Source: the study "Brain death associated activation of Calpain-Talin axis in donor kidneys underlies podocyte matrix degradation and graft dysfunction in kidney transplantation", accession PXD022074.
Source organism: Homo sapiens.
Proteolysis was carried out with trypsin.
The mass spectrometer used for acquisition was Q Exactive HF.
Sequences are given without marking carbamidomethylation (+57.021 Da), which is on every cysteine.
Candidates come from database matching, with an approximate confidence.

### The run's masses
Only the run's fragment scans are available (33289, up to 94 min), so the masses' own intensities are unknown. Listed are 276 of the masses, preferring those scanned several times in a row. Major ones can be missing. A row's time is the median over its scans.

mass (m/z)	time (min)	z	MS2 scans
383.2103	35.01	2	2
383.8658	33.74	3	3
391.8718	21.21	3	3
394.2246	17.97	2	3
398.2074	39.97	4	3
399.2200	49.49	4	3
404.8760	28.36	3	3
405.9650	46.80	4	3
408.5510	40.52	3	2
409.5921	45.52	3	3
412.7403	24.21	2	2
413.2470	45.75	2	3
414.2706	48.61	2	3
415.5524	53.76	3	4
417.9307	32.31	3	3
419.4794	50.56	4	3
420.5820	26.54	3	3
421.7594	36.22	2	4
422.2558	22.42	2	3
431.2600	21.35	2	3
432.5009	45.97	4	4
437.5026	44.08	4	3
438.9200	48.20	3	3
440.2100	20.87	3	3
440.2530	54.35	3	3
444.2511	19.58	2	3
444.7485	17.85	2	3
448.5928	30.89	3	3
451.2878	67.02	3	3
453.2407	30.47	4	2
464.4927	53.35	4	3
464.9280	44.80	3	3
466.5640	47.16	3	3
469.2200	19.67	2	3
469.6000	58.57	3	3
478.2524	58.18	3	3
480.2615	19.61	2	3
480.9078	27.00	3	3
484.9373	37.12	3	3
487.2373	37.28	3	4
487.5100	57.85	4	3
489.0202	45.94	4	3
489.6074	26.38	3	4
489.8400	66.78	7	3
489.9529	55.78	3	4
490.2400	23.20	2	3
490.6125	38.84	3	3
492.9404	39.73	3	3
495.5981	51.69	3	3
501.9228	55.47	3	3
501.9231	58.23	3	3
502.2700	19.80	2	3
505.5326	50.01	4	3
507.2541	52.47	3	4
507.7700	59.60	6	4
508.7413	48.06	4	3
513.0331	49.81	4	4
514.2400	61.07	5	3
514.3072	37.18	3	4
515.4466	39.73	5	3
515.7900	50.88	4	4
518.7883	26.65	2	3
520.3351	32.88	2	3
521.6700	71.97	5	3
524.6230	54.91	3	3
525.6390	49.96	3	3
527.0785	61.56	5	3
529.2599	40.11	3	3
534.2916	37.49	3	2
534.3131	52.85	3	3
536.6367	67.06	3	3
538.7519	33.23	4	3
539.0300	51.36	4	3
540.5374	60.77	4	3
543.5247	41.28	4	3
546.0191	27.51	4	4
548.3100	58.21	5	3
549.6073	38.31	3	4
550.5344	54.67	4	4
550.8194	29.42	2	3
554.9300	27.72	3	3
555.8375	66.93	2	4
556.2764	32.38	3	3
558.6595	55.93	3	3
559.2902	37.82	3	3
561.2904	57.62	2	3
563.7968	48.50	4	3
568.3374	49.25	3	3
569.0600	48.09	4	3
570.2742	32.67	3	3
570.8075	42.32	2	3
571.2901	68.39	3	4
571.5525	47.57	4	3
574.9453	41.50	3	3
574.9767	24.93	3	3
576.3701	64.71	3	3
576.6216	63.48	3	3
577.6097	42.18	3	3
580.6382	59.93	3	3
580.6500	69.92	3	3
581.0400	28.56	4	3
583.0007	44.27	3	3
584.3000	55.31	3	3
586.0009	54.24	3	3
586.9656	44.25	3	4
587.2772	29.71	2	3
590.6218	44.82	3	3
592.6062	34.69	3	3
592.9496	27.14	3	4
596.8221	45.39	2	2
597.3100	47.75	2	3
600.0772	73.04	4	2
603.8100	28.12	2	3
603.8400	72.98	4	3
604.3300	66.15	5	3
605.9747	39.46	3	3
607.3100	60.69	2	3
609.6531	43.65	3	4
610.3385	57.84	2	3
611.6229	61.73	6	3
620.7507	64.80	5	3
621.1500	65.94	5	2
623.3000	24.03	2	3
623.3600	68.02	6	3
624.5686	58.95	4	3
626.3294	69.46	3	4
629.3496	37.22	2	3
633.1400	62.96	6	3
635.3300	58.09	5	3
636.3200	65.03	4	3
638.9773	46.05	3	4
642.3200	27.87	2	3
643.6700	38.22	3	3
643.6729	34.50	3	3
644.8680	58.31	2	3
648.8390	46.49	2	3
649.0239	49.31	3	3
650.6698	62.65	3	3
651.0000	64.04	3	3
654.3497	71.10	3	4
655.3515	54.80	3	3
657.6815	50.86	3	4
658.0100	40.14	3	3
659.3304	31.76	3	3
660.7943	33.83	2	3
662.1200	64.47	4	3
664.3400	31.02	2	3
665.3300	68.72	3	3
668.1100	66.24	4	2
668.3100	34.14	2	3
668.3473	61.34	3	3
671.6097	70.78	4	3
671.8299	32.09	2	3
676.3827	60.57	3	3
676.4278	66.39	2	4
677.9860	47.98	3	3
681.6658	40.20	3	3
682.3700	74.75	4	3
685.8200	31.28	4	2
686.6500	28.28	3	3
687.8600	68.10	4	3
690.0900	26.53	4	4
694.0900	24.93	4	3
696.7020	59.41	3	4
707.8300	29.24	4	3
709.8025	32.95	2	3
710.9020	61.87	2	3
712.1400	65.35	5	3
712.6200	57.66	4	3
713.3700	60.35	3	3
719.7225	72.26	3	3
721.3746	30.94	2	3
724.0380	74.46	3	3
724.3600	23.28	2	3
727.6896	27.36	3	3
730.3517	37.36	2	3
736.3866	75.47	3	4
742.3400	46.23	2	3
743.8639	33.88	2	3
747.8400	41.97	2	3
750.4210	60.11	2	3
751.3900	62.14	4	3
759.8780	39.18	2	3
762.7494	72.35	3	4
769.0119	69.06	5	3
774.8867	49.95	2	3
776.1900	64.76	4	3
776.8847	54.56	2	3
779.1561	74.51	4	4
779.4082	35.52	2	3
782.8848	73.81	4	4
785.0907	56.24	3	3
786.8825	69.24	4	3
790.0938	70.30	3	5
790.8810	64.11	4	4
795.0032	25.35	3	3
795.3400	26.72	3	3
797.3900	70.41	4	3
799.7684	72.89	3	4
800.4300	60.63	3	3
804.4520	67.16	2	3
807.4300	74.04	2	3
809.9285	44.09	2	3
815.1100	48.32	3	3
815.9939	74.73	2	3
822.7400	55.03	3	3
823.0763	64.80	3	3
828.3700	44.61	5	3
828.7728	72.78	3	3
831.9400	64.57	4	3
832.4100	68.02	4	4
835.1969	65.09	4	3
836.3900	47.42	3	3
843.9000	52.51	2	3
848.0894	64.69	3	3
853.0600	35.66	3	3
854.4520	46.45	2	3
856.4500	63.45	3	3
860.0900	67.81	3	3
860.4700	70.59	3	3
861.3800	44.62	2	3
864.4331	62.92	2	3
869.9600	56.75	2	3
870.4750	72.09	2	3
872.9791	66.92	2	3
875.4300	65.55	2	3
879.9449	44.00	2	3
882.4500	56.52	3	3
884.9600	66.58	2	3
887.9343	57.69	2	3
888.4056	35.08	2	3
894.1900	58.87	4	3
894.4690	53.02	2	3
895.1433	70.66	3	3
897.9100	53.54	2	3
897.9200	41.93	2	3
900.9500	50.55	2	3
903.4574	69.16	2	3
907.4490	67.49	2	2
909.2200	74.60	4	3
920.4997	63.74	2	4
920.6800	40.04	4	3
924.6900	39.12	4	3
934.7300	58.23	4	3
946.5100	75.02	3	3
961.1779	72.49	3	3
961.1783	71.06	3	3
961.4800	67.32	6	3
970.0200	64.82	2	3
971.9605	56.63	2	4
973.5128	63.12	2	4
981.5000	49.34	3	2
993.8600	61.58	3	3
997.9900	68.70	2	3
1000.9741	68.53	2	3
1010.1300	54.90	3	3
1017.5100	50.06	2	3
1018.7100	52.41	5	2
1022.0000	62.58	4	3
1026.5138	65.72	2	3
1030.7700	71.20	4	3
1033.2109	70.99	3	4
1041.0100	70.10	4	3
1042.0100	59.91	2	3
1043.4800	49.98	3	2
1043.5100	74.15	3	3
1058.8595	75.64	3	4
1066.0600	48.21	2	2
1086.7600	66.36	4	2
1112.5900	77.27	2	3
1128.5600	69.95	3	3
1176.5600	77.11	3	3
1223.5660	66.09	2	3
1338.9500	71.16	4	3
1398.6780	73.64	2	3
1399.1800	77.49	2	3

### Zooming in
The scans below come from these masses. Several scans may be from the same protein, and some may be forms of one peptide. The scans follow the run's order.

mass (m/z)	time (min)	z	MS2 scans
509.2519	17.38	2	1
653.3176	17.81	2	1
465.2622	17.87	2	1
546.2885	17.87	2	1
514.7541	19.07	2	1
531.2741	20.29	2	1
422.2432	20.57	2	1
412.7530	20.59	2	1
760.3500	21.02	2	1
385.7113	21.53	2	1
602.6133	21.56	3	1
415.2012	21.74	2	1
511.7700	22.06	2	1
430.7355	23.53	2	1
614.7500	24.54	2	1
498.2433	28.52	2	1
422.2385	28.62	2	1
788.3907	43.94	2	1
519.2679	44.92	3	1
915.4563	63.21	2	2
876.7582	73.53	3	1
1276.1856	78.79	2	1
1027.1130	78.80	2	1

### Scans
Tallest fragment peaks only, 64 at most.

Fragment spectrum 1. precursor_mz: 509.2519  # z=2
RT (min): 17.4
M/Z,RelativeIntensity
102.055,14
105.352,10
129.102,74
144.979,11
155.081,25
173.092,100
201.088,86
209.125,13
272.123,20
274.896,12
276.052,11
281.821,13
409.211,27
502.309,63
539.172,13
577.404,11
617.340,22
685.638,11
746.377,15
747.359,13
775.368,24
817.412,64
What each peak is:
imm. E 102.055
y1-H2O 129.102
a2 173.092
b2 201.088
b3 272.123
y7 2+ 409.211
y4 502.309
y5 617.340
y6 746.377
y7 817.412
Putative peptide: AEAEDARQK
Match probability: 99%

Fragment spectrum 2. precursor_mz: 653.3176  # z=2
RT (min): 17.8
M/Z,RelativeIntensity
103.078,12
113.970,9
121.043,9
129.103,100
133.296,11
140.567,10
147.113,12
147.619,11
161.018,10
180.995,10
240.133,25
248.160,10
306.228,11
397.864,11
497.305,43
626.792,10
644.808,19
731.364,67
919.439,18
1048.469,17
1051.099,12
What each peak is:
y1-H2O 129.103
y1 147.113
b2-H2O 240.133
y2 248.160
precursor-NH3 2+ 644.808
y7 731.364
y9 919.439
Putative peptide: KEESTPNNASTK
Match probability: 90%

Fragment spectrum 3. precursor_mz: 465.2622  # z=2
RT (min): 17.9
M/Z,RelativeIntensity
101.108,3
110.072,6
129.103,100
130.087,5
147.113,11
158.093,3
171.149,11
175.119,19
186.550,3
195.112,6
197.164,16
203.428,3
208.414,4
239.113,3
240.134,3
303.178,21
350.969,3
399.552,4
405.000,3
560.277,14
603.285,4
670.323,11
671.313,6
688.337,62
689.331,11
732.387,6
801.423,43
What each peak is:
a1 101.108
y1-NH3 158.093
y1 175.119
y2 303.178
y4 560.277
y5-H2O 670.323
y5-NH3 671.313
y5 688.337
y6 801.423
Putative peptide: KIQQEQR
Match probability: 95%

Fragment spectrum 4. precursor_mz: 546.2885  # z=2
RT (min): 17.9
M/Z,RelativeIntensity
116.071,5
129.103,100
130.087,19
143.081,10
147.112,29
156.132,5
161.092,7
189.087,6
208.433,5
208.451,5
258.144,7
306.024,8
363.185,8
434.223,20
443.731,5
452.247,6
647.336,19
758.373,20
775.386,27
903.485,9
What each peak is:
y1-H2O 129.103
y1-NH3 130.087
y1 147.112
a2 161.092
b2 189.087
y2-H2O 258.144
y3 363.185
y4 434.223
y8-NH3 2+ 443.731
y8 2+ 452.247
y6 647.336
y7-NH3 758.373
y7 775.386
y8 903.485
Putative peptide: STKQNVASEK
Match probability: 99%

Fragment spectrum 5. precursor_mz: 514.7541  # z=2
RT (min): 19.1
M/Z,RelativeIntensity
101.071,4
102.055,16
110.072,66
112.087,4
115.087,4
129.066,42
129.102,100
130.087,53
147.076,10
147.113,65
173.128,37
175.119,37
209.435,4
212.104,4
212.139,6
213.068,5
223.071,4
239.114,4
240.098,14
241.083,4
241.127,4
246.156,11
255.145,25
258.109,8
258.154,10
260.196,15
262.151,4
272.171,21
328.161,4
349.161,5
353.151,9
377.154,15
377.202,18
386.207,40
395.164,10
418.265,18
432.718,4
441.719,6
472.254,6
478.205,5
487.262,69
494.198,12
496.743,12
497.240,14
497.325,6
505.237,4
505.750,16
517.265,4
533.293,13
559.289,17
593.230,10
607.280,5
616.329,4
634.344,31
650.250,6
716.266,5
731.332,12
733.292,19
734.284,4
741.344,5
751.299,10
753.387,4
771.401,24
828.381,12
What each peak is:
imm. Q 101.071
a1 102.055
imm. H 110.072
y1-H2O 129.102
y1-NH3 130.087
y1 147.113
int(HT) 239.114
b2-H2O 240.098
b2-NH3 241.083
b2 258.109
y2 260.196
b3-H2O 377.154
y7-H2O 2+ 377.202
y7 2+ 386.207
b3 395.164
y4 418.265
y8-NH3 2+ 441.719
b4-H2O 478.205
precursor-H2O 2+ 505.750
y5 533.293
b5-H2O 593.230
y6-H2O 616.329
y6 634.344
b6-H2O 650.250
b7-H2O 751.299
y7-H2O 753.387
y7 771.401
Putative peptide: EQHTDGTLK
Match probability: 99%

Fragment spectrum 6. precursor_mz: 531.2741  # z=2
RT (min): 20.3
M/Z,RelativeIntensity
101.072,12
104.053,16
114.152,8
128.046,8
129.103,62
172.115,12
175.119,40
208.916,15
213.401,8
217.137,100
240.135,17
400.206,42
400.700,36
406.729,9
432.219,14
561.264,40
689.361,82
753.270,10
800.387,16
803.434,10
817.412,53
What each peak is:
imm. Q 101.072
imm. M 104.053
y1 175.119
a2 217.137
y6-H2O 2+ 400.206
y6-NH3 2+ 400.700
y3 432.219
y4 561.264
y5 689.361
y6-NH3 800.387
y6 817.412
Putative peptide: MLQKEQER
Match probability: 99%

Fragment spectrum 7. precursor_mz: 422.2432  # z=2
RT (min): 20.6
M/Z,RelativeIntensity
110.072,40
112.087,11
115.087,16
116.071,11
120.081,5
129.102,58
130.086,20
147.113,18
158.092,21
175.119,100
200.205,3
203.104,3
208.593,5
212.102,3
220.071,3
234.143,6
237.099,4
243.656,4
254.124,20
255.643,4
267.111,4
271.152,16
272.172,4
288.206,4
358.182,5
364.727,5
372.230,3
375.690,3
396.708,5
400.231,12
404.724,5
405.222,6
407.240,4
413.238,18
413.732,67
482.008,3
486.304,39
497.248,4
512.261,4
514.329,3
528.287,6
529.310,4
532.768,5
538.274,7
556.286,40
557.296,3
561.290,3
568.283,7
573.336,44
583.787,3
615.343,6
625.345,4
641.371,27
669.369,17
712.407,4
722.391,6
What each peak is:
imm. R-NH3 112.087
y1-NH3 158.092
y1 175.119
y4 2+ 243.656
b2-NH3 254.124
b2 271.152
y2 288.206
b3 358.182
y3-NH3 372.230
precursor-H2O 2+ 413.238
precursor-NH3 2+ 413.732
y4 486.304
a5 528.287
b5-H2O 538.274
b5 556.286
y5 573.336
a6 641.371
b6 669.369
y6-NH3 712.407
Putative peptide: NRSPTIR
Match probability: 80%

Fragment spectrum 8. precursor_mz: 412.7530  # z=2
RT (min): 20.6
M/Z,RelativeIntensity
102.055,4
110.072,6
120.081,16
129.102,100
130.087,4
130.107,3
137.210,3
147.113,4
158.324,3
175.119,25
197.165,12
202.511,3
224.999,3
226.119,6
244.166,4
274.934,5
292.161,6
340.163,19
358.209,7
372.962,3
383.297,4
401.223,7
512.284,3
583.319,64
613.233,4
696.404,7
What each peak is:
y1-H2O 129.102
y1-NH3 130.087
y1-H2O 13C 130.107
y1 147.113
y2 244.166
y5 2+ 292.161
int(PQN) 340.163
y3 358.209
y5 583.319
y6 696.404
Putative peptide: KLPQNPK
Match probability: 99%

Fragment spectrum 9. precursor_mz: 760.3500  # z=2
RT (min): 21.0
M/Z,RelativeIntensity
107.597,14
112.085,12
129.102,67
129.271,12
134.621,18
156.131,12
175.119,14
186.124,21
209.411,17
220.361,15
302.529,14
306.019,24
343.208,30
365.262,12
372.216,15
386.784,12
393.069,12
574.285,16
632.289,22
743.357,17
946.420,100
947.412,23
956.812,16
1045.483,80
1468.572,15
What each peak is:
y1 175.119
y3 343.208
b6 574.285
y9 946.420
y10 1045.483
Putative peptide: SDSGKVSTENGDAPR
Match probability: 90%

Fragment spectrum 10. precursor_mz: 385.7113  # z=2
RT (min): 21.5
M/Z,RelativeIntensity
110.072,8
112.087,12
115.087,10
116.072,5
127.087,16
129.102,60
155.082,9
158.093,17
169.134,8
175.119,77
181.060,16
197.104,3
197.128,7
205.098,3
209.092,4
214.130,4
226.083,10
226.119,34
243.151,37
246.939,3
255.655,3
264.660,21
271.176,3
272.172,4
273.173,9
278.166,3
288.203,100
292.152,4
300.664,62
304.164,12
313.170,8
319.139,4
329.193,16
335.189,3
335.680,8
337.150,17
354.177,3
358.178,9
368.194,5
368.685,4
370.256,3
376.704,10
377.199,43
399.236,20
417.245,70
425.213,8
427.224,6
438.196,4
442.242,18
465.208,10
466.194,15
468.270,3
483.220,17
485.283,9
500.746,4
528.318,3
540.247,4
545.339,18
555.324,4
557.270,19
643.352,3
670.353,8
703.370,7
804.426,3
What each peak is:
imm. R-NH3 112.087
int(GP-CO) 127.087
int(GP) 155.082
y1-NH3 158.093
y1 175.119
b3 226.119
y2-NH3 271.176
y2 288.203
y6-NH3 2+ 313.170
b5 354.177
precursor-H2O 2+ 376.704
precursor-NH3 2+ 377.199
y3-H2O 399.236
y3 417.245
b6-H2O 465.208
b6 483.220
Putative peptide: AGPAGELR
Match probability: 85%

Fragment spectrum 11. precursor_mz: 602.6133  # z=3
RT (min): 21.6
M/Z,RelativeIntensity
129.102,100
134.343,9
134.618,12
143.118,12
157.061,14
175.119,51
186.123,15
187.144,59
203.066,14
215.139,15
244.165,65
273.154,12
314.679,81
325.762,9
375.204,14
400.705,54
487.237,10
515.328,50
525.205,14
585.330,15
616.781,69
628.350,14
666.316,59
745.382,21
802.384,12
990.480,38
What each peak is:
y1 175.119
int(GK) 186.123
b2 203.066
int(SGK) 273.154
y5 2+ 314.679
y7 2+ 400.705
y11 2+ 616.781
y5 628.350
y12 2+ 666.316
y15 2+ 802.384
Putative peptide: SDSGKVSTEN[+0.9840]GDAPRER
Match probability: 90%

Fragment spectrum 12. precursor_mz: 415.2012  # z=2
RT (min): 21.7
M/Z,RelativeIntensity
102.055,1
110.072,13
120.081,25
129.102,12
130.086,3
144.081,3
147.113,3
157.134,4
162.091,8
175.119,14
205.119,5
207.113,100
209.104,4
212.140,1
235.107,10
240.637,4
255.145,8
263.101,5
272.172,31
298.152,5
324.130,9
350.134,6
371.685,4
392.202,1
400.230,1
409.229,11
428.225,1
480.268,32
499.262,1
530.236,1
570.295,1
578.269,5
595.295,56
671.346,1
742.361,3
What each peak is:
imm. H 110.072
imm. F 120.081
y1 175.119
a2 207.113
int(AH) 209.104
b2 235.107
y4 2+ 240.637
y2-NH3 255.145
int(FD) 263.101
y2 272.172
y5 2+ 298.152
int(DAH) 324.130
b3 350.134
y6 2+ 371.685
y3-NH3 392.202
y3 409.229
y4 480.268
y5-NH3 578.269
y5 595.295
y6 742.361
Putative peptide: SFDAHPR
Match probability: 99%

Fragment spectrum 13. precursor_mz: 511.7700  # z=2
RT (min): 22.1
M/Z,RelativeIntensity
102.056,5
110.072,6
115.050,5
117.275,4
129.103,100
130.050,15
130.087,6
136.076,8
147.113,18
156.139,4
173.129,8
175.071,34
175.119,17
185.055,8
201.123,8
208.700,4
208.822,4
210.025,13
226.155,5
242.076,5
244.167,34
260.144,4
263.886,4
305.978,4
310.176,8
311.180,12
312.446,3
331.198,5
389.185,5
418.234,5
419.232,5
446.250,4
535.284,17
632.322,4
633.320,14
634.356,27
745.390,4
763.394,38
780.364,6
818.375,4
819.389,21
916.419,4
What each peak is:
imm. E 102.056
y1 175.119
b2 260.144
b3 389.185
y8 2+ 446.250
y5 535.284
y6 634.356
y7-H2O 745.390
y7 763.394
Putative peptide: MKEVSSVSR
Match probability: 99%

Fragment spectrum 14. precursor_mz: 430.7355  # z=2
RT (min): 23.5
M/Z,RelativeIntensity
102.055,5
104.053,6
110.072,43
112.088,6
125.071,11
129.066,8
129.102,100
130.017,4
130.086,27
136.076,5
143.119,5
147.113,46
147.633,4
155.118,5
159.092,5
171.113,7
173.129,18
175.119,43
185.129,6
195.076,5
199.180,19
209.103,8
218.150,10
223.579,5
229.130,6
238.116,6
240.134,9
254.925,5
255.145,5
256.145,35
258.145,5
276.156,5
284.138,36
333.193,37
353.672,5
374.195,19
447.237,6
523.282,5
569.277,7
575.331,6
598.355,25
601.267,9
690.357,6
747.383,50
What each peak is:
y1-H2O 129.102
y1-NH3 130.086
a2 143.119
y1 147.113
imm. W 159.092
b2 171.113
a3 258.145
y2 333.193
y6 2+ 374.195
y3 447.237
y4 575.331
y5 690.357
y6 747.383
Putative peptide: IGDKNWK
Match probability: 99%

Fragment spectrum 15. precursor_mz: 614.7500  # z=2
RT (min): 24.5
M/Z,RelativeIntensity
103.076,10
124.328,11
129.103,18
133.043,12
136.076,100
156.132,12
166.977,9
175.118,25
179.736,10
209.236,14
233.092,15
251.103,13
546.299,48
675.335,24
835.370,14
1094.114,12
What each peak is:
imm. C(cam) 133.043
imm. Y 136.076
y1 175.118
a2 251.103
y6 546.299
y7 675.335
y8 835.370
Putative peptide: YDDCEGGSVAR
Match probability: 90%

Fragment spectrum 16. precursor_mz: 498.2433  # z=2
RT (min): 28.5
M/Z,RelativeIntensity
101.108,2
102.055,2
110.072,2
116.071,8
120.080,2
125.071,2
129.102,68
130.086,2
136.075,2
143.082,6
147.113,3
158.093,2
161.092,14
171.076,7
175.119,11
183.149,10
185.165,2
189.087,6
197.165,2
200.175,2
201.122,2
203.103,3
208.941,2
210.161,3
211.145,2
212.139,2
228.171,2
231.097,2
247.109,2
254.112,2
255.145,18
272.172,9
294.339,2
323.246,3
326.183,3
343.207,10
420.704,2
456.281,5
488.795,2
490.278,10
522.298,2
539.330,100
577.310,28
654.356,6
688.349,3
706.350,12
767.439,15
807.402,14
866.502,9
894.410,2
What each peak is:
imm. E 102.055
imm. F 120.080
y1-NH3 158.093
a2 161.092
b2-H2O 171.076
y1 175.119
b2 189.087
y2-NH3 255.145
y2 272.172
y3-NH3 326.183
y3 343.207
y4 490.278
y5 577.310
y6 706.350
y7 807.402
Putative peptide: TSTESFAPR
Match probability: 99%
Another precursor seems to contribute: KVIDPVAPR (2+), giving b2 228.171, b4 456.281, y5 539.330, y6 654.356, y7 767.439

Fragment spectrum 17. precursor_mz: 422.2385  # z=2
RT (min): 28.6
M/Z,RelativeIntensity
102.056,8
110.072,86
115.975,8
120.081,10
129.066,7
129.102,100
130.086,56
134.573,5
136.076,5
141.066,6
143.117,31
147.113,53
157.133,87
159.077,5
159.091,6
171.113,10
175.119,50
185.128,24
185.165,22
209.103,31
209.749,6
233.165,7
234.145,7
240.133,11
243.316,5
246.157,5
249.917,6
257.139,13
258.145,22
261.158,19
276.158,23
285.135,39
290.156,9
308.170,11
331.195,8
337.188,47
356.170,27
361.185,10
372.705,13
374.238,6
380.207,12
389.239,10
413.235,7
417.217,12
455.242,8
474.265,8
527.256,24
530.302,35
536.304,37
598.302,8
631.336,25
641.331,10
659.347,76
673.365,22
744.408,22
What each peak is:
imm. E 102.056
imm. H 110.072
imm. F 120.081
y1-H2O 129.102
y1-NH3 130.086
a2 143.117
y1 147.113
b2 171.113
y2-H2O 258.145
y2 276.158
b3 308.170
y5 2+ 337.188
int(AHF) 356.170
y6 2+ 372.705
y3 389.239
precursor-H2O 2+ 413.235
b4 455.242
y4 536.304
y5 673.365
y6 744.408
Putative peptide: VAHFLEK
Match probability: 99%

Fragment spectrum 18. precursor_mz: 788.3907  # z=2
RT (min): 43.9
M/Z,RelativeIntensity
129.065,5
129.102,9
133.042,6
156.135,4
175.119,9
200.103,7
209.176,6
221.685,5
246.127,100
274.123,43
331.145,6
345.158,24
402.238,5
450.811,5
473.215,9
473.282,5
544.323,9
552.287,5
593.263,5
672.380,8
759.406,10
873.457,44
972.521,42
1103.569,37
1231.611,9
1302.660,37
What each peak is:
a1 133.042
y1 175.119
int(AQ) 200.103
a2 246.127
b2 274.123
int(AQM) 331.145
b3 345.158
y3 402.238
b4 473.215
y4 473.282
y5 544.323
y10 2+ 552.287
y6 672.380
y7 759.406
y8 873.457
y9 972.521
y10 1103.569
y11 1231.611
y12 1302.660
Putative peptide: CIAQMVNSQAANIR
Match probability: 99%

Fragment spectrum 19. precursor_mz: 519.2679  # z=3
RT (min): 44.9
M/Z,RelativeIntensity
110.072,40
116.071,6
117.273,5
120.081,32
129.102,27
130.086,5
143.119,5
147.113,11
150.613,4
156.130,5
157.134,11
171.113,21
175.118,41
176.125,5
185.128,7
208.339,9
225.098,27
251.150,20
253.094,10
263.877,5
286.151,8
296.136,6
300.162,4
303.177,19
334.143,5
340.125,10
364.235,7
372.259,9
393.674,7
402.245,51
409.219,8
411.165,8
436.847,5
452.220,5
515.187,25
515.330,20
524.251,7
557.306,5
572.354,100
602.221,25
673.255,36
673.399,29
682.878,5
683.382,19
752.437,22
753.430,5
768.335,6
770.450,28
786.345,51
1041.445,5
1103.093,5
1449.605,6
What each peak is:
imm. H 110.072
imm. F 120.081
int(GL-CO) 143.119
a2 157.134
int(GL) 171.113
y1 175.118
b2 185.128
int(SH) 225.098
int(HD) 253.094
y2-NH3 286.151
int(ASH) 296.136
y2 303.177
int(SHD) 340.125
b7 2+ 393.674
y3 402.245
b4 409.219
int(ASHD) 411.165
int(HDFD) 515.187
y4 515.330
b5 524.251
y5 572.354
y6 673.399
y7-H2O 752.437
y7-NH3 753.430
b7-H2O 768.335
y7 770.450
b7 786.345
Putative peptide: IASHDFDPTGLVQR
Match probability: 99%

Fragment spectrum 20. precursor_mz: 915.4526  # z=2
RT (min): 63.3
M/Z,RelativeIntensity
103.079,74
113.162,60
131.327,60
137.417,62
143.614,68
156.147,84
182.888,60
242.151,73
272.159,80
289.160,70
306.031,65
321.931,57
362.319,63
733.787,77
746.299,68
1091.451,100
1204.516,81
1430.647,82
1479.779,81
What each peak is:
b3 272.159
y2 289.160
y9 1091.451
y10 1204.516
Putative peptide: SALQIIINCVCGPDNR
Match probability: 90%

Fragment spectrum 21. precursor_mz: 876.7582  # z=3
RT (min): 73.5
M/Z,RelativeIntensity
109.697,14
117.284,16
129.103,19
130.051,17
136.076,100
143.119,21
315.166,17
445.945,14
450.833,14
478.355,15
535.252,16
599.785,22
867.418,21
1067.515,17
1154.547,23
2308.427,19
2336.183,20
What each peak is:
y1-H2O 129.103
imm. Y 136.076
a2 143.119
y3-H2O 315.166
b10 2+ 535.252
b11 2+ 599.785
y7 867.418
y9 1067.515
y10 1154.547
Putative peptide: GINDSKDLPEEYLSSIYEEIEGK
Match probability: 60%

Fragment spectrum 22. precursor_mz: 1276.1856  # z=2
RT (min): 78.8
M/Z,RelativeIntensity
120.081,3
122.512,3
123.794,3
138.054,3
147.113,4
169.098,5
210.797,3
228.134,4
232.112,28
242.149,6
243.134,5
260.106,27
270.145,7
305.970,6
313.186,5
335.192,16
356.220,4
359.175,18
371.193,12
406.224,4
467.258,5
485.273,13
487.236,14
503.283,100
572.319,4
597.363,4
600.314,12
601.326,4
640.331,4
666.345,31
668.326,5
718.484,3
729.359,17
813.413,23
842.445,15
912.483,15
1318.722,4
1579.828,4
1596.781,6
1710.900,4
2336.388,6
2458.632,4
What each peak is:
imm. F 120.081
y1 147.113
int(PA) 169.098
int(VQ) 228.134
a2 232.112
int(QL) 242.149
int(LE) 243.134
b2 260.106
int(PAT) 270.145
y3 335.192
int(LEL) 356.220
b3 359.175
int(QLE) 371.193
y5-H2O 485.273
b4 487.236
y5 503.283
a5 572.319
b5 600.314
y6 666.345
b6 729.359
y7 813.413
b7 842.445
y8 912.483
Putative peptide: CVVQLELIQTIDNIVFYPATSK
Match probability: 90%

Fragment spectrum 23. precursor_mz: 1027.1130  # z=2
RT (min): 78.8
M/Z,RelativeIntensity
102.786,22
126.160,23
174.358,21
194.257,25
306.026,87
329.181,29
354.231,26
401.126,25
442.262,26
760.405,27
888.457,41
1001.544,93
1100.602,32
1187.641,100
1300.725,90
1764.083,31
What each peak is:
int(SLQ) 329.181
int(SLQL) 442.262
y7 760.405
y8 888.457
y9 1001.544
y10 1100.602
y11 1187.641
y12 1300.725
Putative peptide: VVSLQLLLSVLQNAGPVFR
Match probability: 90%

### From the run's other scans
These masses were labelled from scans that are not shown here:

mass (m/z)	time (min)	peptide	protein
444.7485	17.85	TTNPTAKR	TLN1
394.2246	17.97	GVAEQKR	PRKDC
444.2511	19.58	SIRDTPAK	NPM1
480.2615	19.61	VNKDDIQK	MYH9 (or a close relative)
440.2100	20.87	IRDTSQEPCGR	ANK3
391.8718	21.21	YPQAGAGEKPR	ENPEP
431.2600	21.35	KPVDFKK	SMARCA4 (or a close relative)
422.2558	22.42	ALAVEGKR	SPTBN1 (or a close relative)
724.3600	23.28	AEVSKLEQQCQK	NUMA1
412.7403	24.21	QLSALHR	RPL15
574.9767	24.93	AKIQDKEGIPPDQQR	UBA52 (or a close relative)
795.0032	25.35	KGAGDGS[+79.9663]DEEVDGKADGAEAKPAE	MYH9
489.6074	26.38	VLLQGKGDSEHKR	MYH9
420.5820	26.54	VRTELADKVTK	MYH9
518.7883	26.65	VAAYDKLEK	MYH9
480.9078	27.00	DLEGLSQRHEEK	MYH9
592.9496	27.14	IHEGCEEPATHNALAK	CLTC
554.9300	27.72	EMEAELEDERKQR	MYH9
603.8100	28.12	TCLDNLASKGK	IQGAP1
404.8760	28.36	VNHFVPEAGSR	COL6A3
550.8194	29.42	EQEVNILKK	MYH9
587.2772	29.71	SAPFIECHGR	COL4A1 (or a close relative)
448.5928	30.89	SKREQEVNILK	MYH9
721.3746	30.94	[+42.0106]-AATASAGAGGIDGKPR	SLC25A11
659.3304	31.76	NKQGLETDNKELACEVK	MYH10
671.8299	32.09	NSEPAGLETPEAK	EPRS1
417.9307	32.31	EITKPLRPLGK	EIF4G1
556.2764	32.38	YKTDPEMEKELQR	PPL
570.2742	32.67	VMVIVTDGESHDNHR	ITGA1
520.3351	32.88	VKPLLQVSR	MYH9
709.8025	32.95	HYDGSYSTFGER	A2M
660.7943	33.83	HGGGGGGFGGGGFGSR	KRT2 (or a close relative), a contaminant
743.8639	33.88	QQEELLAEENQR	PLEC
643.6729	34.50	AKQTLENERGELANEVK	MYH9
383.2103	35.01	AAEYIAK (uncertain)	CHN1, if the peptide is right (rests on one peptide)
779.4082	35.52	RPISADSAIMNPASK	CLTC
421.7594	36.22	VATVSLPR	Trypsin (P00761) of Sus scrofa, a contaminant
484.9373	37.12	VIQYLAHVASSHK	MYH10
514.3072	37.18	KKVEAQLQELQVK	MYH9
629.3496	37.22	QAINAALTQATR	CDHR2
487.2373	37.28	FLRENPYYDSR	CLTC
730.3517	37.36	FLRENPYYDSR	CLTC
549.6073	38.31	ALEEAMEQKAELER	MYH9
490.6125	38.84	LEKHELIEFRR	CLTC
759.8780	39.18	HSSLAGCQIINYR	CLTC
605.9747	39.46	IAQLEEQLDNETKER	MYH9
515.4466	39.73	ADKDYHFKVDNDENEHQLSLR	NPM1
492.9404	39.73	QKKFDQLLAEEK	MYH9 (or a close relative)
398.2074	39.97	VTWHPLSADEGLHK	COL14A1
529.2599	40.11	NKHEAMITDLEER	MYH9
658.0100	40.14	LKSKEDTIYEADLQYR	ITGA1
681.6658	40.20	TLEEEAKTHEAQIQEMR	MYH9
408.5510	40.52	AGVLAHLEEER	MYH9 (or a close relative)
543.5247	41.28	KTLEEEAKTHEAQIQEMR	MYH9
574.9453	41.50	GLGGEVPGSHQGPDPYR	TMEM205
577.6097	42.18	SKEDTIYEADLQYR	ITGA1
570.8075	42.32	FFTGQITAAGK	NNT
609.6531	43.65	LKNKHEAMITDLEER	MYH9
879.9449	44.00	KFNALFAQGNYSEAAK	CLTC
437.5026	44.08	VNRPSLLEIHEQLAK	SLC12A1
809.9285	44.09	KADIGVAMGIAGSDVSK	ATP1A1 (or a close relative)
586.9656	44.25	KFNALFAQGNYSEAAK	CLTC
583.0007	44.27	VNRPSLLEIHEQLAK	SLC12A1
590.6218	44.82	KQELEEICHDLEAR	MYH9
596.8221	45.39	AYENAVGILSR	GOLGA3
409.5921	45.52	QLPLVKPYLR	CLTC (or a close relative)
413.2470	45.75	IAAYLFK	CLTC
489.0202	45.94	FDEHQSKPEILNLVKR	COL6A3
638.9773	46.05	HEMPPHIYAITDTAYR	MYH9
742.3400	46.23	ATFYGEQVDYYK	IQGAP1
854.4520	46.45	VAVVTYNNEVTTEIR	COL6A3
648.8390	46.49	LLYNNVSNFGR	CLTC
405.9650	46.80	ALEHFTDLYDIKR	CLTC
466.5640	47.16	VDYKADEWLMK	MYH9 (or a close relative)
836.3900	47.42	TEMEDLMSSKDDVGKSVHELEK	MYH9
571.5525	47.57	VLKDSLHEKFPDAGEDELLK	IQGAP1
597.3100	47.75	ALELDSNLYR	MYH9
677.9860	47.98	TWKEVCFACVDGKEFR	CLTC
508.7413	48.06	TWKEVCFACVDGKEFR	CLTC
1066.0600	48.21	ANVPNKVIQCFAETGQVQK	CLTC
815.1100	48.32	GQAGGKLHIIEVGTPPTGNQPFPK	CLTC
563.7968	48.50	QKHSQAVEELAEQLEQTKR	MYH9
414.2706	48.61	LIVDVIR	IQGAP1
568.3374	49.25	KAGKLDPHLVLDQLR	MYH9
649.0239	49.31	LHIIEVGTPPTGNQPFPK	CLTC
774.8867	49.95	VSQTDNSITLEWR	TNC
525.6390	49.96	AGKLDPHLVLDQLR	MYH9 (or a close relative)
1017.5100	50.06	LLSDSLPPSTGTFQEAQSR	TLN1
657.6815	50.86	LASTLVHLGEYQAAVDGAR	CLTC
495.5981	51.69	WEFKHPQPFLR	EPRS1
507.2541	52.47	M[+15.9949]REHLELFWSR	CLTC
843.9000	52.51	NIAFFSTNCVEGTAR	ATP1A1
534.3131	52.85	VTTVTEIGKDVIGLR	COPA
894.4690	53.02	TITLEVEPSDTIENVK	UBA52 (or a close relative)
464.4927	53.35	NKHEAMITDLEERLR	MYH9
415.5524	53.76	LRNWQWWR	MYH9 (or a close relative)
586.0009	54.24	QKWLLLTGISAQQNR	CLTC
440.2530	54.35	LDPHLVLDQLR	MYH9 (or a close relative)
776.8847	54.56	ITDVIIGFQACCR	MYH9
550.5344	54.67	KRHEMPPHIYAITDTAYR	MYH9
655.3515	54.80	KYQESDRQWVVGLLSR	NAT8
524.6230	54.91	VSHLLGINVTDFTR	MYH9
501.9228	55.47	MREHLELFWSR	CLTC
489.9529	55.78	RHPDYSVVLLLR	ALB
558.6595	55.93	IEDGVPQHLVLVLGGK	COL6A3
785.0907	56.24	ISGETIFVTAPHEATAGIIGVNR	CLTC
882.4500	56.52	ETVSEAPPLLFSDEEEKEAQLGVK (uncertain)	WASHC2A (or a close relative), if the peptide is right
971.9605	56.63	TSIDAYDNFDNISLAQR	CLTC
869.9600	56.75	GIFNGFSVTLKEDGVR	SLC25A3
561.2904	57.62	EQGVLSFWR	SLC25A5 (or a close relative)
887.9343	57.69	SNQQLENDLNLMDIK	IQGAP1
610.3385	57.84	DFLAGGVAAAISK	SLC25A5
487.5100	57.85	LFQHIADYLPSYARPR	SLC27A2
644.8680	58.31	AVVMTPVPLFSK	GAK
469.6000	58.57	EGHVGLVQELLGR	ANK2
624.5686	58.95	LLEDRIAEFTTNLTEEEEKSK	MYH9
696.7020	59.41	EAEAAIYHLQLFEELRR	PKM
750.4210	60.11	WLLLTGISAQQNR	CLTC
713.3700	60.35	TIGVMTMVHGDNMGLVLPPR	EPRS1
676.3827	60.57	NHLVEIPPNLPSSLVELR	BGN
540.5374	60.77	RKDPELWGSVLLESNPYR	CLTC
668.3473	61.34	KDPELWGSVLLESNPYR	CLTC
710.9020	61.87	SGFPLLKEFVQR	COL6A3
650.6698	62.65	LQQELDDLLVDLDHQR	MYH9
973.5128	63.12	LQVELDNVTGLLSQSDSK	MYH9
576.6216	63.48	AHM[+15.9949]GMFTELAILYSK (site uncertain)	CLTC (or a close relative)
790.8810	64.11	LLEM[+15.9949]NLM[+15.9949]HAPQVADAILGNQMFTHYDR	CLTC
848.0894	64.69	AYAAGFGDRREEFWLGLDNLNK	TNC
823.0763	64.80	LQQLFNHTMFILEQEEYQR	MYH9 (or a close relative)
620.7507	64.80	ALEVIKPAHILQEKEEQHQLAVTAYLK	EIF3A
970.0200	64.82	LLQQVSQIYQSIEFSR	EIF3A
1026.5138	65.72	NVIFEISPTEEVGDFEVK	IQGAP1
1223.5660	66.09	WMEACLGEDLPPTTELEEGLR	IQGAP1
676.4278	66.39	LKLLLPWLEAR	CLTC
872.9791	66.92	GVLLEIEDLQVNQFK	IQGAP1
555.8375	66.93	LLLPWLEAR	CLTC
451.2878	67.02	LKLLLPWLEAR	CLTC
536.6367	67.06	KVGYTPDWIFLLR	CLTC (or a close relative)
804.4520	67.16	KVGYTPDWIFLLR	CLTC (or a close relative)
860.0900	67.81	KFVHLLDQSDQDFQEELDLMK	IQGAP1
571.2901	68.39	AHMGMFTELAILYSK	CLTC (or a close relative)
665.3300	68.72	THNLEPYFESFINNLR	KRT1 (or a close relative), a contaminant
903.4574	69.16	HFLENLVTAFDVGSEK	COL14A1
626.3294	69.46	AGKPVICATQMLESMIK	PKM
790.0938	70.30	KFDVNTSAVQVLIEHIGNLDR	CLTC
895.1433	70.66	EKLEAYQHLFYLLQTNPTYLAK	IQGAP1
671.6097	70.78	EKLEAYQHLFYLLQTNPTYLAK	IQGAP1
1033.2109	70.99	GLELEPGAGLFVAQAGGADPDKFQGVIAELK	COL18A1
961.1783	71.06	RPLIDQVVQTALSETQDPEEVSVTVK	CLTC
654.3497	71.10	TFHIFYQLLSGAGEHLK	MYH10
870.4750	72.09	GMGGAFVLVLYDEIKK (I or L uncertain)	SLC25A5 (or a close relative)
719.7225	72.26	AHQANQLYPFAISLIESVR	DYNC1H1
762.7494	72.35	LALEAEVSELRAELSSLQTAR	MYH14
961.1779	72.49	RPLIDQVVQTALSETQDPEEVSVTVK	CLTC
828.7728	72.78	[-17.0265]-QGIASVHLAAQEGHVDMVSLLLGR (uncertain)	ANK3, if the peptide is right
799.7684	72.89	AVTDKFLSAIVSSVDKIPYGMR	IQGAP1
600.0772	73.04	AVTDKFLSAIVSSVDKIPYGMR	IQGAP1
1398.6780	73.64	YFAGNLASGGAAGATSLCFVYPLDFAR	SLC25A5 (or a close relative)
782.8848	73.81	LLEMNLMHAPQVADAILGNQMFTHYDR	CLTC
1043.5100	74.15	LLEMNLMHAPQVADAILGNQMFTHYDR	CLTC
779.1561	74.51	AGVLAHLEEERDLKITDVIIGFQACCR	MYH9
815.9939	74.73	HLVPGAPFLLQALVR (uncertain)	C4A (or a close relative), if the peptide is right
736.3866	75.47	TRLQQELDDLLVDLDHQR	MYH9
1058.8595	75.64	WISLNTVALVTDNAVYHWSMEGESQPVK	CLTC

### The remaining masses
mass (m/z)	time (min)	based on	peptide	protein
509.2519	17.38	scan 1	AEAEDARQK	SPAG9
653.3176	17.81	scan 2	KEESTPNNASTK	UBR2
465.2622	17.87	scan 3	KIQQEQR	UACA (or a close relative)
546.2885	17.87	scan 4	STKQNVASEK	ARFGEF2
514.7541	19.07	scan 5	EQHTDGTLK	ARHGEF12
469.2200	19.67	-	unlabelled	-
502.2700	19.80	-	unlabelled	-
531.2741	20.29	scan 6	MLQKEQER	ARHGEF12
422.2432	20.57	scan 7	NRSPTIR (uncertain)	ARFGEF2 (or a close relative), if the peptide is right
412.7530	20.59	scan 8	KLPQNPK	DCAF1
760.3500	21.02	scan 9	SDSGKVSTENGDAPR	ARFGEF2
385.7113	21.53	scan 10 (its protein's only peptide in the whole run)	AGPAGELR	LACTBL1 (rests on one peptide)
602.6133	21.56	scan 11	SDSGKVSTEN[+0.9840]GDAPRER	ARFGEF2
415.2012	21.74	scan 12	SFDAHPR	SPAG9 (or a close relative)
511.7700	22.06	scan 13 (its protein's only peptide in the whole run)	MKEVSSVSR	JCAD (rests on one peptide)
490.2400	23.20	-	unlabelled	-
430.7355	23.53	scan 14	IGDKNWK	CKAP5
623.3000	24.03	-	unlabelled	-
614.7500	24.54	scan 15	YDDCEGGSVAR	CUBN
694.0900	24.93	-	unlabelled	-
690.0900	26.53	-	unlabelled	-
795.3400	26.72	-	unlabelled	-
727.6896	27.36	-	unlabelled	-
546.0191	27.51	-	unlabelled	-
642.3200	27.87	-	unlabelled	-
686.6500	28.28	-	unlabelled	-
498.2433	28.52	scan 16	TSTESFAPR	ARHGEF12
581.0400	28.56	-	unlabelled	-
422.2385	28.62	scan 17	VAHFLEK	COPB2
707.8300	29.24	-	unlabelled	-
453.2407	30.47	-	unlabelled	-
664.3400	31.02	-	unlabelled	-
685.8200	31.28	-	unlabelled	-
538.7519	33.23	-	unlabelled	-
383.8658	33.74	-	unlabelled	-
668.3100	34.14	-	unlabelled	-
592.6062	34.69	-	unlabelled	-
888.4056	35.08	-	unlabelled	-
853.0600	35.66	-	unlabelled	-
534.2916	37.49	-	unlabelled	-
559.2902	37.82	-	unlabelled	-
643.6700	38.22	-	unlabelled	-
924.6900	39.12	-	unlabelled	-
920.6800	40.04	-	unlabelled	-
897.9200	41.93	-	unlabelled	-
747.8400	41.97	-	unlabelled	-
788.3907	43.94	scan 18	CIAQMVNSQAANIR	ARFGEF2 (or a close relative)
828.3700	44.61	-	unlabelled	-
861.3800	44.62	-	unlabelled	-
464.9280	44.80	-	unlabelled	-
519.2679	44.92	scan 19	IASHDFDPTGLVQR	a variant or close relative of ARHGEF12
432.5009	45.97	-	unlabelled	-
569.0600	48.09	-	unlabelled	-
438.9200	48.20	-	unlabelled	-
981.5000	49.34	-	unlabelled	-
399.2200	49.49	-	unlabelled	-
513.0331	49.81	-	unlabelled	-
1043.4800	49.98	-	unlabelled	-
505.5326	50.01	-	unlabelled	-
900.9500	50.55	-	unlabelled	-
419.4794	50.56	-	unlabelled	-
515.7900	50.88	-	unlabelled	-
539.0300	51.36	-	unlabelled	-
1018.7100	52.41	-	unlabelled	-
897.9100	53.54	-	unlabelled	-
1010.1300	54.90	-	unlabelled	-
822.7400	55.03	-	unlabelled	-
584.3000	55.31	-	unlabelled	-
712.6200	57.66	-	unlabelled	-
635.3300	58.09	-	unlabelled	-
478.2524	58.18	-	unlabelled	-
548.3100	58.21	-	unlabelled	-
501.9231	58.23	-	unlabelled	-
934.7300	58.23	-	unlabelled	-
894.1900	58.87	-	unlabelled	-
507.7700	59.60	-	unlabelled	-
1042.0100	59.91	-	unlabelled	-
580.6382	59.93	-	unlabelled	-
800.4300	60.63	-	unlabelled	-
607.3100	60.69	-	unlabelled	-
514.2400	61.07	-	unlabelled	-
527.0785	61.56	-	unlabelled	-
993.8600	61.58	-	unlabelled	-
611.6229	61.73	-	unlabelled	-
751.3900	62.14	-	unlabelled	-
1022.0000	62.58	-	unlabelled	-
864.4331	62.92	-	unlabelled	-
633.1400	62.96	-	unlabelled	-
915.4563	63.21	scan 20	SALQIIINCVCGPDNR	DCAF1
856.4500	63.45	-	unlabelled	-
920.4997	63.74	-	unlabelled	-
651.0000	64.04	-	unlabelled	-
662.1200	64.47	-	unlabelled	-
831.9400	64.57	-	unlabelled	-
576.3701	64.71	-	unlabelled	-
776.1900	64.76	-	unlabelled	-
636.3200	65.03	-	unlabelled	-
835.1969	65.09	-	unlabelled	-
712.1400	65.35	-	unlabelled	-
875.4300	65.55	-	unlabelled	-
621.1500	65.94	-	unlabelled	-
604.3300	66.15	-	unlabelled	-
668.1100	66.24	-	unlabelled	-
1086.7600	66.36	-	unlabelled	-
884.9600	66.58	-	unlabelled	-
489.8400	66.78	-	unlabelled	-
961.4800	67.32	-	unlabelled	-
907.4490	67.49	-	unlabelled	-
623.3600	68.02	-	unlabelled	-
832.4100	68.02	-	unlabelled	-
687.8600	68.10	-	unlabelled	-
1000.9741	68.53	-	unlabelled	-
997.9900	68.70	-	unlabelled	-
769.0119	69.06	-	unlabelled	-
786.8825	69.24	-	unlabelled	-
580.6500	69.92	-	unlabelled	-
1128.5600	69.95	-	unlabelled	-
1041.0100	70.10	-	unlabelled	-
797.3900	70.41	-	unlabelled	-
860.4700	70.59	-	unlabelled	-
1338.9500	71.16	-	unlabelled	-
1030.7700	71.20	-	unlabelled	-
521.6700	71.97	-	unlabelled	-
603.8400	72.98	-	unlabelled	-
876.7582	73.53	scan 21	GINDSKDLPEEYLSSIYEEIEGK (uncertain)	ARFGEF2, if the peptide is right
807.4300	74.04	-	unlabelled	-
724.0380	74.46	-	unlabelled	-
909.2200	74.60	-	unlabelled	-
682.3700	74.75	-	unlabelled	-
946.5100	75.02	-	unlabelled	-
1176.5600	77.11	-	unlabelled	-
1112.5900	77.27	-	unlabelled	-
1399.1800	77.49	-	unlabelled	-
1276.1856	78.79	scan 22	CVVQLELIQTIDNIVFYPATSK	ARFGEF2
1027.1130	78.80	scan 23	VVSLQLLLSVLQNAGPVFR	ARFGEF2

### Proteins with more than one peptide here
- Scans 1 and 12: 2 peptides of C-Jun-amino-terminal kinase-interacting protein 4 (SPAG9, O60271). These scans cover residues 478-486 and 1081-1087 of its 1321 residues. 1 of the peptides could also come from a close relative.
- Scans 4, 9, 11, 18, 22 and 23: 6 peptides of Brefeldin A-inhibited guanine nucleotide-exchange protein 2 (ARFGEF2, Q9Y6D5). These scans cover residues 258-274, 405-423, 841-850, 1206-1219 and 1553-1574 of its 1785 residues. 1 of the peptides could also come from a close relative. Scans 7 and 21 may belong here too.
- Scans 5, 6, 16 and 19: 4 peptides of Rho guanine nucleotide exchange factor 12 (ARHGEF12, Q9NZN5) or of its close relatives.
- Scans 8 and 20: 2 peptides of DDB1- and CUL4-associated factor 1 (DCAF1, Q9Y4B6). These scans cover residues 680-695 and 710-716 of its 1507 residues.